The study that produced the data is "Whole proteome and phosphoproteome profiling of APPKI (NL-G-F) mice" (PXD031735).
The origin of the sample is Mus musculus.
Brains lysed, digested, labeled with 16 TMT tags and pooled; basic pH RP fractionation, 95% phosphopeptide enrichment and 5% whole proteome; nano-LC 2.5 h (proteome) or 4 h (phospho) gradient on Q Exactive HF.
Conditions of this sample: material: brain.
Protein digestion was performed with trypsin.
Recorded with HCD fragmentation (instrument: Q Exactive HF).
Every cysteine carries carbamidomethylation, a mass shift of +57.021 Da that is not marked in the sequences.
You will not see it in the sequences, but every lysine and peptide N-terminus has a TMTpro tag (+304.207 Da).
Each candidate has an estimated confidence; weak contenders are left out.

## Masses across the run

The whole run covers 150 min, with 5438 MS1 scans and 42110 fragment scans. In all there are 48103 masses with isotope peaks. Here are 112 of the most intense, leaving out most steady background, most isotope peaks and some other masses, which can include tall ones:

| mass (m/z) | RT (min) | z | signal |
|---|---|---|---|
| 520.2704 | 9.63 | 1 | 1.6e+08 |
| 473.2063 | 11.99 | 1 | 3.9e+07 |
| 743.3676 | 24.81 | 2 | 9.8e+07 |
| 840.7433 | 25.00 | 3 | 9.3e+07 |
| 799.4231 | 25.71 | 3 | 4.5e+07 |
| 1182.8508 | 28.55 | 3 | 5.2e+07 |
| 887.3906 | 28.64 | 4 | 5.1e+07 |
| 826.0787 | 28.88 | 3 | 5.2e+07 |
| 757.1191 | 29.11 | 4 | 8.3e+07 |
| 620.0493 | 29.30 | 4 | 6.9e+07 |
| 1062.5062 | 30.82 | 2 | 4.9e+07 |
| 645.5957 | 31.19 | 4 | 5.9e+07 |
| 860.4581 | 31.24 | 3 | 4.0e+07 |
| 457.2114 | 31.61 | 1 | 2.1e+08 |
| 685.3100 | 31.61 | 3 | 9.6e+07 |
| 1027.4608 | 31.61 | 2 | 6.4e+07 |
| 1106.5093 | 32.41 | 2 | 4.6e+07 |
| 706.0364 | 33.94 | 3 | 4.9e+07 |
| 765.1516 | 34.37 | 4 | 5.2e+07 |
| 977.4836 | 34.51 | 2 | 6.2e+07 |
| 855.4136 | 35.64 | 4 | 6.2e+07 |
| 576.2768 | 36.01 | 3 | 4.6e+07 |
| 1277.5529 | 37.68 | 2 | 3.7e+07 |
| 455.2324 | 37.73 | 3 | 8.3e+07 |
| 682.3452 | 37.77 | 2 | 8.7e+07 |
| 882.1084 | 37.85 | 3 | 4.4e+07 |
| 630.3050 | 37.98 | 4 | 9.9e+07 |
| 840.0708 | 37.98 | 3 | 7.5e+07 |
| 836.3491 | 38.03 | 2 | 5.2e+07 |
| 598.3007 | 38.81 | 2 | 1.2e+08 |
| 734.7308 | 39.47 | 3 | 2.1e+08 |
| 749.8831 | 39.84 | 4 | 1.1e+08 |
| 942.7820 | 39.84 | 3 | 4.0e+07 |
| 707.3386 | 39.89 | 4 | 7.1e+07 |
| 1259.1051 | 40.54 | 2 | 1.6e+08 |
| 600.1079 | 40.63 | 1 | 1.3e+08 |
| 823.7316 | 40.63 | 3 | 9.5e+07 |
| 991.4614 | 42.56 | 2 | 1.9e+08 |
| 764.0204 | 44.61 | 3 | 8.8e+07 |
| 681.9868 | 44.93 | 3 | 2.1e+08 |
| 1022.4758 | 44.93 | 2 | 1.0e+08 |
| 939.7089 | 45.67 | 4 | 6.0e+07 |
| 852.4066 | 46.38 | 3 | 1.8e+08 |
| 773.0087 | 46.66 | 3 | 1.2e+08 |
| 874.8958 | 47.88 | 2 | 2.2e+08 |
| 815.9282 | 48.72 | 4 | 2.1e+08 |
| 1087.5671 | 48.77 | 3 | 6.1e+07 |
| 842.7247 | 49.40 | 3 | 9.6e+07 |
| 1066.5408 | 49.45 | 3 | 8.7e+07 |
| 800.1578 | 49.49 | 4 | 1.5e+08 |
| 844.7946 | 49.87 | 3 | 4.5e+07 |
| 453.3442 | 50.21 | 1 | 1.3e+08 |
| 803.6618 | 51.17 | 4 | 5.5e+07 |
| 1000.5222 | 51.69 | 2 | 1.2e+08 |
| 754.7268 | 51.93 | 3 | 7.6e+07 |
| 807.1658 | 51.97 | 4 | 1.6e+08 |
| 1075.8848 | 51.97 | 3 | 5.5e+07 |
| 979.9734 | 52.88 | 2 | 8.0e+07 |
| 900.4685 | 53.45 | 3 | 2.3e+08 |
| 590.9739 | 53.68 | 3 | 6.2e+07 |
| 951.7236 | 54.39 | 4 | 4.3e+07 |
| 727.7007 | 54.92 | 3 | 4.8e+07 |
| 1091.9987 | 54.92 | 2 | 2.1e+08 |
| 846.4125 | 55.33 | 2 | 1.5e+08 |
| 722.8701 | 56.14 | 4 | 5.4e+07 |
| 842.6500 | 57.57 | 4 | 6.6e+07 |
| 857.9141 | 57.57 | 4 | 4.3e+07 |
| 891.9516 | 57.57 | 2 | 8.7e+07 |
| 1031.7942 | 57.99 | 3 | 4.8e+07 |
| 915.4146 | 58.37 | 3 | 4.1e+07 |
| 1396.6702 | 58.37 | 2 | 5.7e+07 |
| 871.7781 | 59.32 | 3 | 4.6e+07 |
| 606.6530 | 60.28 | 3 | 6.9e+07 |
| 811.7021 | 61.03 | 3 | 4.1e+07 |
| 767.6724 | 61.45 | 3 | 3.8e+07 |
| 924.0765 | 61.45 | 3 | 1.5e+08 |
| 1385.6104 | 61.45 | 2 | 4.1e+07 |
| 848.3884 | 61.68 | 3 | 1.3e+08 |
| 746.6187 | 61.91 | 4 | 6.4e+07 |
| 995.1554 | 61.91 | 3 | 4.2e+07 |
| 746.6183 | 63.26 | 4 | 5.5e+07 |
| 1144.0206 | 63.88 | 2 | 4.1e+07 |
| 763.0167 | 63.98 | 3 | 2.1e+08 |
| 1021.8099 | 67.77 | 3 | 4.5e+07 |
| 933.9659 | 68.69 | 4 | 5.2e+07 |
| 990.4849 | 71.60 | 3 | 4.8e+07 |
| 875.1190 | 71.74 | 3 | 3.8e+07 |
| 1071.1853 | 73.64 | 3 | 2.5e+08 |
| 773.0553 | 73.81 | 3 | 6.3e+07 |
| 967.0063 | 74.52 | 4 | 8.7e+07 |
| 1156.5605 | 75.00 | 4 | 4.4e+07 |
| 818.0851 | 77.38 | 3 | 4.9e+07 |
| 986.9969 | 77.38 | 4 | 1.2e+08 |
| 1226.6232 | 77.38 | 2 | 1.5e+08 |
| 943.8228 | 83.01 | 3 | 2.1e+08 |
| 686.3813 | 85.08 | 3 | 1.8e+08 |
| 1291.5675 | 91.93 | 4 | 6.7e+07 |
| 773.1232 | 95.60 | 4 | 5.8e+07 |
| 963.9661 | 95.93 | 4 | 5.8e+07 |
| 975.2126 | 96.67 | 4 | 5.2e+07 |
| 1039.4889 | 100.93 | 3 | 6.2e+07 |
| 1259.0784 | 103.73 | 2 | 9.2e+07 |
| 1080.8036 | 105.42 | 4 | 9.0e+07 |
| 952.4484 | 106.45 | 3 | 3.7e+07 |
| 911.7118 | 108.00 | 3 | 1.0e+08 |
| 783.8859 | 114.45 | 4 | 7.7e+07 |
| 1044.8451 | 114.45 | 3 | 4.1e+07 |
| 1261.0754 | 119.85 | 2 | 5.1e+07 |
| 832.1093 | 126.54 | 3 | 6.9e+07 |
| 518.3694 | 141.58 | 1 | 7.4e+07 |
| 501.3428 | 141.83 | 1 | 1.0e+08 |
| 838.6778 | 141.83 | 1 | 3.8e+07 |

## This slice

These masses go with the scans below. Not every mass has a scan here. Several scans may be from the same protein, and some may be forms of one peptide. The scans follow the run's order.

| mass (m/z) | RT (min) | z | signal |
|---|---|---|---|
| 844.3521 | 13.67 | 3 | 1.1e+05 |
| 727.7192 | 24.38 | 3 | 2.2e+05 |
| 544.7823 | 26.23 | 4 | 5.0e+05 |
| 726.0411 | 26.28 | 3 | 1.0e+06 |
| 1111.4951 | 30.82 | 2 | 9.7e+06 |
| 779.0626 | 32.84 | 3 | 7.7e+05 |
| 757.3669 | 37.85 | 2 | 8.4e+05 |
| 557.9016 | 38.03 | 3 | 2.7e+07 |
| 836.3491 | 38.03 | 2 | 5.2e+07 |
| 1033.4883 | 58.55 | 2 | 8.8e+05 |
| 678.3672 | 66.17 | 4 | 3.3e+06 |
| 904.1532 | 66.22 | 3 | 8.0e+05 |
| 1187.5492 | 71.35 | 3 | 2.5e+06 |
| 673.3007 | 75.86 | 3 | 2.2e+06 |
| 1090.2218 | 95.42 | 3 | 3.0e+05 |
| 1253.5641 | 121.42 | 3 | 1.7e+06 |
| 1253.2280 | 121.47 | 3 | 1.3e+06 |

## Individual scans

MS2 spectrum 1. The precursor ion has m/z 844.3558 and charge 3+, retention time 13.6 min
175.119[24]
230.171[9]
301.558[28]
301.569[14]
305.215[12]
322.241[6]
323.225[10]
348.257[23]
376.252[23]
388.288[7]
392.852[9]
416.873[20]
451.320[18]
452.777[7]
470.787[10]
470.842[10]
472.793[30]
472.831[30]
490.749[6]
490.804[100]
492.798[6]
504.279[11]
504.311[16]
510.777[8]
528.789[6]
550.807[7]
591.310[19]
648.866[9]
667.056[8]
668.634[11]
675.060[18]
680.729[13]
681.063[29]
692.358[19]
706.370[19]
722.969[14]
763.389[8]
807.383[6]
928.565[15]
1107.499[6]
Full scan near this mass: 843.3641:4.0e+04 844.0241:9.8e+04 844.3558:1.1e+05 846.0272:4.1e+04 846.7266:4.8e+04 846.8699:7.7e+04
Best hit: AQSN[Deamidated]GS[Phospho]GNGSDSEM[Oxidation]DTSSLER isolated at M+1 (confidence 0.80); alternatively other (confidence 0.20)
Matched peaks: 175.119 -> y1, 305.215 -> whole tag, 348.257 -> a1, 376.252 -> b1, 504.279 -> y4, 504.311 -> b2, 591.310 -> y5, 692.358 -> y6, 706.370 -> b4, 763.389 -> b5, 807.383 -> y7

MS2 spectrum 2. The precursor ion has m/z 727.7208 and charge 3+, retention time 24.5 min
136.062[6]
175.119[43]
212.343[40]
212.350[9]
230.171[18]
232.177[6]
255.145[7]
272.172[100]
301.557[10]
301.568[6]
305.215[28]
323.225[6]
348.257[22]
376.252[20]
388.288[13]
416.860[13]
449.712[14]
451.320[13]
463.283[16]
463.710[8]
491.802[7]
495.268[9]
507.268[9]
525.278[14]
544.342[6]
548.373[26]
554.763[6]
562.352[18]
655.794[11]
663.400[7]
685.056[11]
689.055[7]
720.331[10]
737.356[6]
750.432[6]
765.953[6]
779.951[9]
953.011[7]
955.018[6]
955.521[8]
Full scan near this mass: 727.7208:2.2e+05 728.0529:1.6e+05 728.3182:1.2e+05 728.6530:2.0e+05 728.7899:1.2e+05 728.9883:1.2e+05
Best hit: ASVTSTSTSKPSS[Phospho]PR (confidence 0.90); alternatively ASVTSTSTSKPS[Phospho]SPR (confidence 0.05)
Same sequence; the site is what is uncertain.
Matched peaks, taking the likeliest candidate: 175.119 -> y1, 255.145 -> y2-NH3, 272.172 -> y2, 305.215 -> whole tag, 348.257 -> a1, 376.252 -> b1, 463.283 -> b2, 525.278 -> y5-H3PO4, 544.342 -> b3-H2O, 562.352 -> b3, 663.400 -> b4, 750.432 -> b5, 779.951 -> b10²⁺

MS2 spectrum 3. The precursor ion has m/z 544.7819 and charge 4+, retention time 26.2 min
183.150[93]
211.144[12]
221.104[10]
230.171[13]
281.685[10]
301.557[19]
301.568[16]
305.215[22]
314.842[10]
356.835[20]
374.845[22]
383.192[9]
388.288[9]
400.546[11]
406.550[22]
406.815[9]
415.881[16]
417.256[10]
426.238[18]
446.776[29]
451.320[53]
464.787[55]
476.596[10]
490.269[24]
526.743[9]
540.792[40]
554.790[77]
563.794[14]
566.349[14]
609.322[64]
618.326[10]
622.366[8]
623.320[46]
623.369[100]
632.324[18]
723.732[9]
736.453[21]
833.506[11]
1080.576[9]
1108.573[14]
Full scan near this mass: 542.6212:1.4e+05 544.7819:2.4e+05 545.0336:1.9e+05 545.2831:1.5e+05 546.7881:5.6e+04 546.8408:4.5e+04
Best hit: TRYGS[Phospho]QEHPIGDK (confidence 0.95); alternatively T[Phospho]RYGSQEHPIGDK (confidence 0.05)
Same sequence; the site is what is uncertain.
Matched peaks, taking the likeliest candidate: 183.150 -> PI-CO internal, 211.144 -> PI internal, 281.685 -> b2²⁺, 305.215 -> whole tag, 383.192 -> PIGD internal, 417.256 -> y5²⁺, 426.238 -> b5-H3PO4²⁺, 451.320 -> y1, 490.269 -> b6-H3PO4²⁺, 554.790 -> b7-H3PO4²⁺, 566.349 -> y2, 623.320 -> b8-H3PO4²⁺, 623.369 -> y3, 736.453 -> y4, 833.506 -> y5, 1108.573 -> b7-H3PO4

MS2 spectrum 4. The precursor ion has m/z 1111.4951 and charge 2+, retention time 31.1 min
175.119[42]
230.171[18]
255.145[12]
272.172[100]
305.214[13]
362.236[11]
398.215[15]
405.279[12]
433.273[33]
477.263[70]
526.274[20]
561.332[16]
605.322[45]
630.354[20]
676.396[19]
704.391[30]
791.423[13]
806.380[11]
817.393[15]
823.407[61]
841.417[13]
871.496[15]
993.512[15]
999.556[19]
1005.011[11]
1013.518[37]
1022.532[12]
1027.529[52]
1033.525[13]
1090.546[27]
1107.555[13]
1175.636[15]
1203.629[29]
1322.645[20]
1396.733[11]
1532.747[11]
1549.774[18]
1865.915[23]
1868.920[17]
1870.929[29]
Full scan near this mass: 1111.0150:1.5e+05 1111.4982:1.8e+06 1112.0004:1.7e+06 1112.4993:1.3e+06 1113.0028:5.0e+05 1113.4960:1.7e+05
Best hit: no reliable match

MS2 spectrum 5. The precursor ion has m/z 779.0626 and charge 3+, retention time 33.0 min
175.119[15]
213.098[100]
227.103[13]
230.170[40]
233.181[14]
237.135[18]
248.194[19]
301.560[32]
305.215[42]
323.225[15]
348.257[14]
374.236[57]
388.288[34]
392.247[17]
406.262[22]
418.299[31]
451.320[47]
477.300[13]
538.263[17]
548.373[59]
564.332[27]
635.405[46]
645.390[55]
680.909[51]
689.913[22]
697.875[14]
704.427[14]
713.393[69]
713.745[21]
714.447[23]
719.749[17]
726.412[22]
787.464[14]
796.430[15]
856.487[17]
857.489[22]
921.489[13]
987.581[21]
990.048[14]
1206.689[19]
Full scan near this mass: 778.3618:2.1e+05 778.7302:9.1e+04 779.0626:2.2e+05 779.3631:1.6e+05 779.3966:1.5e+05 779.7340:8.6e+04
Best hit: TASPVNS[Phospho]PARGTPS[Phospho]PK (confidence 0.45); alternatively TASPVNSPARGT[Phospho]PS[Phospho]PK (confidence 0.30); alternatively TAS[Phospho]PVNSPARGTPS[Phospho]PK (confidence 0.10); alternatively other (confidence 0.15)
Same sequence; the site is what is uncertain.
Matched peaks, taking the likeliest candidate: 305.215 -> whole tag, 406.262 -> b1, 451.320 -> y1, 477.300 -> b2, 548.373 -> y2, 564.332 -> b3, 713.393 -> b12-H3PO4²⁺, 714.447 -> y4-H3PO4, 856.487 -> b6-H2O

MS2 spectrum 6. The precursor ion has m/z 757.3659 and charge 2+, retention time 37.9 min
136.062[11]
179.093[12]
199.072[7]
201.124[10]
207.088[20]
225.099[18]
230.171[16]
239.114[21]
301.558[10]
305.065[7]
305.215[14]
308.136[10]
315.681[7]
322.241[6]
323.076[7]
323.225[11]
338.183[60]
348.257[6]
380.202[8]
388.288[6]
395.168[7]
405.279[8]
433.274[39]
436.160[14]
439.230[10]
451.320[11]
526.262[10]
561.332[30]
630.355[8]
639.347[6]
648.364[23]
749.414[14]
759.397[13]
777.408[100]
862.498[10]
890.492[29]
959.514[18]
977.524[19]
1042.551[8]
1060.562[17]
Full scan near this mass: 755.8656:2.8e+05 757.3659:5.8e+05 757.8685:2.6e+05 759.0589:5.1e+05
Best hit: QQSEISTHS[Phospho]I (confidence 0.95)
Matched peaks: 201.124 -> y2-H3PO4, 239.114 -> TH internal, 305.065 -> HS[Phospho] internal, 305.215 -> whole tag, 338.183 -> y3-H3PO4, 405.279 -> a1, 433.274 -> b1, 436.160 -> y3, 439.230 -> y4-H3PO4, 526.262 -> y5-H3PO4, 561.332 -> b2, 630.355 -> b3-H2O, 639.347 -> y6-H3PO4, 648.364 -> b3, 749.414 -> a4, 759.397 -> b4-H2O, 777.408 -> b4, 862.498 -> a5, 890.492 -> b5, 959.514 -> b6-H2O, 977.524 -> b6, 1060.562 -> b7-H2O

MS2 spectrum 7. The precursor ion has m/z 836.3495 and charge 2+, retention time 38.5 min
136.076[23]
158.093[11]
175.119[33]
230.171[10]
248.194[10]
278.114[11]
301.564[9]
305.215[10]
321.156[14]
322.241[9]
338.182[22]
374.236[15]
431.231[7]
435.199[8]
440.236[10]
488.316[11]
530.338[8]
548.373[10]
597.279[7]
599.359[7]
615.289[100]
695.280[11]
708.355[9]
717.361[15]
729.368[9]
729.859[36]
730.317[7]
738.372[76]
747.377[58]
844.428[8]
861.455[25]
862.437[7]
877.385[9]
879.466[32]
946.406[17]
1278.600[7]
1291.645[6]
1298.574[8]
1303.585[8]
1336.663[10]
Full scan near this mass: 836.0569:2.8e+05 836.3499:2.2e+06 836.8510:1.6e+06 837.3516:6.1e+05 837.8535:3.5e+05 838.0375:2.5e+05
Best hit: S[Phospho]RS[Phospho]FDYNYR (confidence 0.99)
Matched peaks: 136.076 -> Imm-Y, 158.093 -> y1-NH3, 175.119 -> y1, 305.215 -> whole tag, 321.156 -> y2-NH3, 338.182 -> y2, 435.199 -> y3-NH3, 530.338 -> b2-H3PO4, 597.279 -> y4-H2O, 615.289 -> y4, 730.317 -> y5, 877.385 -> y6, 946.406 -> y7-H3PO4

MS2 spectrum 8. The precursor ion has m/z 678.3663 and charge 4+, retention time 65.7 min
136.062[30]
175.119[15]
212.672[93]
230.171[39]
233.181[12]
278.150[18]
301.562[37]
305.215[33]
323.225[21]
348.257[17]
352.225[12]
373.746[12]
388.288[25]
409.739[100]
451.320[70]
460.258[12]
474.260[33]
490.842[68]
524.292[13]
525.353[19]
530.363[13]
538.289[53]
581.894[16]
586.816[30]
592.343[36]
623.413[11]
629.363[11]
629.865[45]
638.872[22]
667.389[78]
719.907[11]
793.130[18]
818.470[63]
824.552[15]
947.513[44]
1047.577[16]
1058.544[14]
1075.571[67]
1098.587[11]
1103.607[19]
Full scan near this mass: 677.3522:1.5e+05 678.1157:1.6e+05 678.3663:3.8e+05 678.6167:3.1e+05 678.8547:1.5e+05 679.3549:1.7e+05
Best hit: RLEDEQPPT[Phospho]LS[Phospho]PKK (confidence 0.99)
Matched peaks: 305.215 -> whole tag, 352.225 -> b3²⁺, 409.739 -> b4²⁺, 451.320 -> y1, 474.260 -> b5²⁺, 490.842 -> y3²⁺, 525.353 -> y4-H3PO4²⁺, 530.363 -> PK internal, 538.289 -> b6²⁺, 581.894 -> y5-H3PO4²⁺, 586.816 -> b7²⁺, 818.470 -> b4, 947.513 -> b5, 1047.577 -> a6, 1058.544 -> b6-NH3, 1075.571 -> b6

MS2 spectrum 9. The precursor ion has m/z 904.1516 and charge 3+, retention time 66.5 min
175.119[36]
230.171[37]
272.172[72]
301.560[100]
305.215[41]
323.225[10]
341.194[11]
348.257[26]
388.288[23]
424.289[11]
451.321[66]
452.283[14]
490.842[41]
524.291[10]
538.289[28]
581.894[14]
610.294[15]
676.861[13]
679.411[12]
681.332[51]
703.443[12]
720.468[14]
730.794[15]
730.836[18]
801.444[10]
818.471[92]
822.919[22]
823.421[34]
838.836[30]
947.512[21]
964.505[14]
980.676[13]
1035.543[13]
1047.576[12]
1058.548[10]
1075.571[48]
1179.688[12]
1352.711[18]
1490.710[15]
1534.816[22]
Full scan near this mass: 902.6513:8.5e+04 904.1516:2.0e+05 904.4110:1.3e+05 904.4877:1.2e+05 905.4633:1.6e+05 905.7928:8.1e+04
Same neutral mass as scan 8, at another charge. The peaks in common include that scan's b4, b5, b6, b6²⁺, y1 and y3²⁺.
Best hit: RLEDEQPPT[Phospho]LS[Phospho]PKK (confidence 0.99)
Matched peaks: 305.215 -> whole tag, 451.321 -> y1, 490.842 -> y3²⁺, 538.289 -> b6²⁺, 581.894 -> y5-H3PO4²⁺, 676.861 -> b9-H3PO4²⁺, 703.443 -> b3, 801.444 -> b4-NH3, 818.471 -> b4, 947.512 -> b5, 980.676 -> y3, 1047.576 -> a6, 1058.548 -> b6-NH3, 1075.571 -> b6, 1352.711 -> b9-H3PO4

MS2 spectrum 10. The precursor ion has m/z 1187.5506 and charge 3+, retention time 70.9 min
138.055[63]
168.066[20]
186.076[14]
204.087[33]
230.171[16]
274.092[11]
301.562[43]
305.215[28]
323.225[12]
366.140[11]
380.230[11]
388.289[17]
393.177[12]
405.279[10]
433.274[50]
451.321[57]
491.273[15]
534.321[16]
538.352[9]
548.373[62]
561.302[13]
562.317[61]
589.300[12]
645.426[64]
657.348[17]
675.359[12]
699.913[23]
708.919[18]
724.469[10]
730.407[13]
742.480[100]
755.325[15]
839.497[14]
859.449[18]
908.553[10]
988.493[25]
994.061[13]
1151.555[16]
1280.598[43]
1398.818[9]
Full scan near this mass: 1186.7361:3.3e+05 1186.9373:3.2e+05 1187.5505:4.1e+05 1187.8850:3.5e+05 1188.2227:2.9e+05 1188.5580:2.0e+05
Best hit: QEPAEEYEPPES[Phospho]PVPPARS[Phospho]PS[Phospho]PPPK (confidence 0.75); alternatively other (confidence 0.25)
Matched peaks: 305.215 -> whole tag, 405.279 -> a1, 433.274 -> b1, 451.321 -> y1, 534.321 -> a2, 548.373 -> y2, 562.317 -> b2, 645.426 -> y3, 724.469 -> y4-H2O, 730.407 -> b4, 742.480 -> y4, 859.449 -> b5, 908.553 -> y6-H3PO4, 988.493 -> b6, 1151.555 -> b7, 1280.598 -> b8

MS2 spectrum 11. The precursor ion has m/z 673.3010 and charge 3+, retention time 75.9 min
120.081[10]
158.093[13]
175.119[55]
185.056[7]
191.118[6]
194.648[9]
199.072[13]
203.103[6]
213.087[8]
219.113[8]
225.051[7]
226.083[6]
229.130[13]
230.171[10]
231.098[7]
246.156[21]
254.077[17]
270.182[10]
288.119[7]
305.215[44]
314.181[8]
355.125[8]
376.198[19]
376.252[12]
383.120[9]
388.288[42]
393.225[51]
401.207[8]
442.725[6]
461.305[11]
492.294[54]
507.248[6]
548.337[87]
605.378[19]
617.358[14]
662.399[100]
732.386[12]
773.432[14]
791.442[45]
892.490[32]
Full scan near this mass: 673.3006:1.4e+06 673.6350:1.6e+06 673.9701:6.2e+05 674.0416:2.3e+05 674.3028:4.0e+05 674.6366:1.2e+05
Best hit: not identified

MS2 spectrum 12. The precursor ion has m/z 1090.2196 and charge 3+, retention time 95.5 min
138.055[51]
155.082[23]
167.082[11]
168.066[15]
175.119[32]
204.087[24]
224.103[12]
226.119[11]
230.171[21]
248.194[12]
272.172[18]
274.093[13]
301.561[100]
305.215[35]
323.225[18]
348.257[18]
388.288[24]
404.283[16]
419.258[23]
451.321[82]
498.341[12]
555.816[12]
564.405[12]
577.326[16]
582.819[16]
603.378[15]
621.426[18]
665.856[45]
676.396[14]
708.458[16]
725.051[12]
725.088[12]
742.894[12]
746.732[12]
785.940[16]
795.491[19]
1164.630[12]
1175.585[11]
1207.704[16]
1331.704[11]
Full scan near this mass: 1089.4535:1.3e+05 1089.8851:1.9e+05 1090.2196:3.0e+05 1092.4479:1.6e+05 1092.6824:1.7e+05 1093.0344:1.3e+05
Best hit: NTGVSSASRPS[Phospho]PGIPTS[Phospho]PSNLSSGLK isolated at M+2 (confidence 0.45); alternatively NTGVSSASRPS[Phospho]PGIPTSPS[Phospho]NLSSGLK isolated at M+2 (confidence 0.30); alternatively NTGVSSASRPS[Phospho]PGIPT[Phospho]SPSNLSSGLK isolated at M+2 (confidence 0.15); alternatively other (confidence 0.10)
Same sequence; the site is what is uncertain.
Matched peaks, taking the likeliest candidate: 305.215 -> whole tag, 419.258 -> b1, 451.321 -> y1, 564.405 -> y2, 577.326 -> b3, 582.819 -> b9²⁺, 621.426 -> y3, 665.856 -> b11-H3PO4²⁺, 676.396 -> b4, 708.458 -> y4, 742.894 -> b13-H3PO4²⁺, 795.491 -> y5, 1164.630 -> b9

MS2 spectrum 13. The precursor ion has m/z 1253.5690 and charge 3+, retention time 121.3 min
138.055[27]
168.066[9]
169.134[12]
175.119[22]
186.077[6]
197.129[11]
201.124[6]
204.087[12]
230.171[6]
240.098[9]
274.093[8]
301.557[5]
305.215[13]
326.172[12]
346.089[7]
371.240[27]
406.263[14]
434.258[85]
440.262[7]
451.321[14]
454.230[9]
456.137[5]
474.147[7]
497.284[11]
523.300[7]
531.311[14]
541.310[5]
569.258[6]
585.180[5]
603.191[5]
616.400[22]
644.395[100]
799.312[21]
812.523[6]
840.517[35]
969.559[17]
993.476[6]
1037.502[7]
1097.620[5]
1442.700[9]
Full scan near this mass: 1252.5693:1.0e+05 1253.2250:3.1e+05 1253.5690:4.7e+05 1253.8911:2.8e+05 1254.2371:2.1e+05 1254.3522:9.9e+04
Best hit: EPLPVEQDDDIEVIVDETS[Phospho]DHTEETS[Phospho]PVR isolated at M+1 (confidence 0.55); alternatively EPLPVEQDDDIEVIVDET[Phospho]SDHTEETS[Phospho]PVR isolated at M+1 (confidence 0.30); alternatively other (confidence 0.15)
Same sequence; the site is what is uncertain.
Matched peaks, taking the likeliest candidate: 169.134 -> PV-CO internal, 175.119 -> y1, 197.129 -> PV internal, 305.215 -> whole tag, 326.172 -> PVE internal, 346.089 -> DDD internal, 371.240 -> y3, 406.263 -> a1, 434.258 -> b1, 440.262 -> y4-H3PO4, 454.230 -> PVEQ internal, 474.147 -> QDDD internal, 531.311 -> b2, 541.310 -> y5-H3PO4, 569.258 -> PVEQD internal, 616.400 -> a3, 644.395 -> b3, 812.523 -> a5, 840.517 -> b5, 969.559 -> b6, 1037.502 -> y9-H3PO4, 1097.620 -> b7, 1442.700 -> b10

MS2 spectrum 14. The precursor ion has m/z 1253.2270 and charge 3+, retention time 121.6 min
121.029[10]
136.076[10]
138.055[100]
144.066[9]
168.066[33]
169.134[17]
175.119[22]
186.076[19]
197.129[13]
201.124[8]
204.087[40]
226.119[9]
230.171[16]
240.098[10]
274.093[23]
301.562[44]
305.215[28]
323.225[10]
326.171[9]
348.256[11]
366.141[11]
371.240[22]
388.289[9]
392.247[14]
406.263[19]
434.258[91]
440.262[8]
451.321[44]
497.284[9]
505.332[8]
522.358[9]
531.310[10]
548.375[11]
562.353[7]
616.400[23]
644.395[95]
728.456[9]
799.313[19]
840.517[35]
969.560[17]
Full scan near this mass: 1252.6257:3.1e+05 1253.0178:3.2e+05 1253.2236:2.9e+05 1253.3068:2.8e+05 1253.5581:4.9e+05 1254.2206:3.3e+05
Best hit: EPLPVEQDDDIEVIVDETS[Phospho]DHTEETS[Phospho]PVR (confidence 0.30); alternatively EPLPVEQDDDIEVIVDETSDHTEET[Phospho]S[Phospho]PVR (confidence 0.25); alternatively EPLPVEQDDDIEVIVDETSDHT[Phospho]EETS[Phospho]PVR (confidence 0.15); alternatively EPLPVEQDDDIEVIVDET[Phospho]SDHTEETS[Phospho]PVR (confidence 0.15); alternatively other (confidence 0.15)
Same sequence; the site is what is uncertain.
Matched peaks, taking the likeliest candidate: 175.119 -> y1, 305.215 -> whole tag, 326.171 -> PVE internal, 371.240 -> y3, 406.263 -> a1, 434.258 -> b1, 440.262 -> y4-H3PO4, 531.310 -> b2, 616.400 -> a3, 644.395 -> b3, 840.517 -> b5, 969.560 -> b6

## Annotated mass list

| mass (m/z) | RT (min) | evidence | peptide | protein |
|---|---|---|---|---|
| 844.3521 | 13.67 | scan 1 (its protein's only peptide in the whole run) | AQSN[Deamidated]GS[Phospho]GNGSDSEM[Oxidation]DTSSLER isolated at M+1 (uncertain) | Arhgap35, if the peptide is right (rests on one peptide) |
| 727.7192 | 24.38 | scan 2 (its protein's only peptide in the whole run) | ASVTSTSTSKPSS[Phospho]PR (site uncertain) | Usp31 (rests on one peptide) |
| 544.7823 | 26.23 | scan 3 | TRYGS[Phospho]QEHPIGDK (site uncertain) | Rasa3 |
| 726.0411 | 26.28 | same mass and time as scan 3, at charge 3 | TRYGS[Phospho]QEHPIGDK (site uncertain) | Rasa3 |
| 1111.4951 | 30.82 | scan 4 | unknown | - |
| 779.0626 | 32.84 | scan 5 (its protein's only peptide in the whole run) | TASPVNS[Phospho]PARGTPS[Phospho]PK (site uncertain) | Fsd1 (rests on one peptide) |
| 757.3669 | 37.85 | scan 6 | QQSEISTHS[Phospho]I | Rasa3 |
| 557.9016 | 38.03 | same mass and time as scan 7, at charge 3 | S[Phospho]RS[Phospho]FDYNYR | Srsf10 |
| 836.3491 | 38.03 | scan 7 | S[Phospho]RS[Phospho]FDYNYR | Srsf10 |
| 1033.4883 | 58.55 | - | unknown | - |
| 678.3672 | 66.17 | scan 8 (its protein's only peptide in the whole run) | RLEDEQPPT[Phospho]LS[Phospho]PKK | Kcnma1 (rests on one peptide) |
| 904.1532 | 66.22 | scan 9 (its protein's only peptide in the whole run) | RLEDEQPPT[Phospho]LS[Phospho]PKK | Kcnma1 (rests on one peptide) |
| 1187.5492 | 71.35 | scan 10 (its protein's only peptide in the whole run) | QEPAEEYEPPES[Phospho]PVPPARS[Phospho]PS[Phospho]PPPK (uncertain) | Atn1, if the peptide is right (rests on one peptide) |
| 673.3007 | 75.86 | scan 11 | unknown | - |
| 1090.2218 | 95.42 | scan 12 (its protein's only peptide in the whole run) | NTGVSSASRPS[Phospho]PGIPTS[Phospho]PSNLSSGLK isolated at M+2 (site uncertain) | Rprd2 (rests on one peptide) |
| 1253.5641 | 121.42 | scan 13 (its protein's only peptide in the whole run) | EPLPVEQDDDIEVIVDETS[Phospho]DHTEETS[Phospho]PVR isolated at M+1 (site uncertain) | Atg16l1 (rests on one peptide) |
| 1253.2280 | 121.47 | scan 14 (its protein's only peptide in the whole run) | EPLPVEQDDDIEVIVDETS[Phospho]DHTEETS[Phospho]PVR (site uncertain) | Atg16l1 (rests on one peptide) |

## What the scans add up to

- Scans 3 and 6: 2 peptides of Ras GTPase-activating protein 3 (Rasa3, Q60790). These scans cover residues 805-817 and 825-834 of its 834 residues.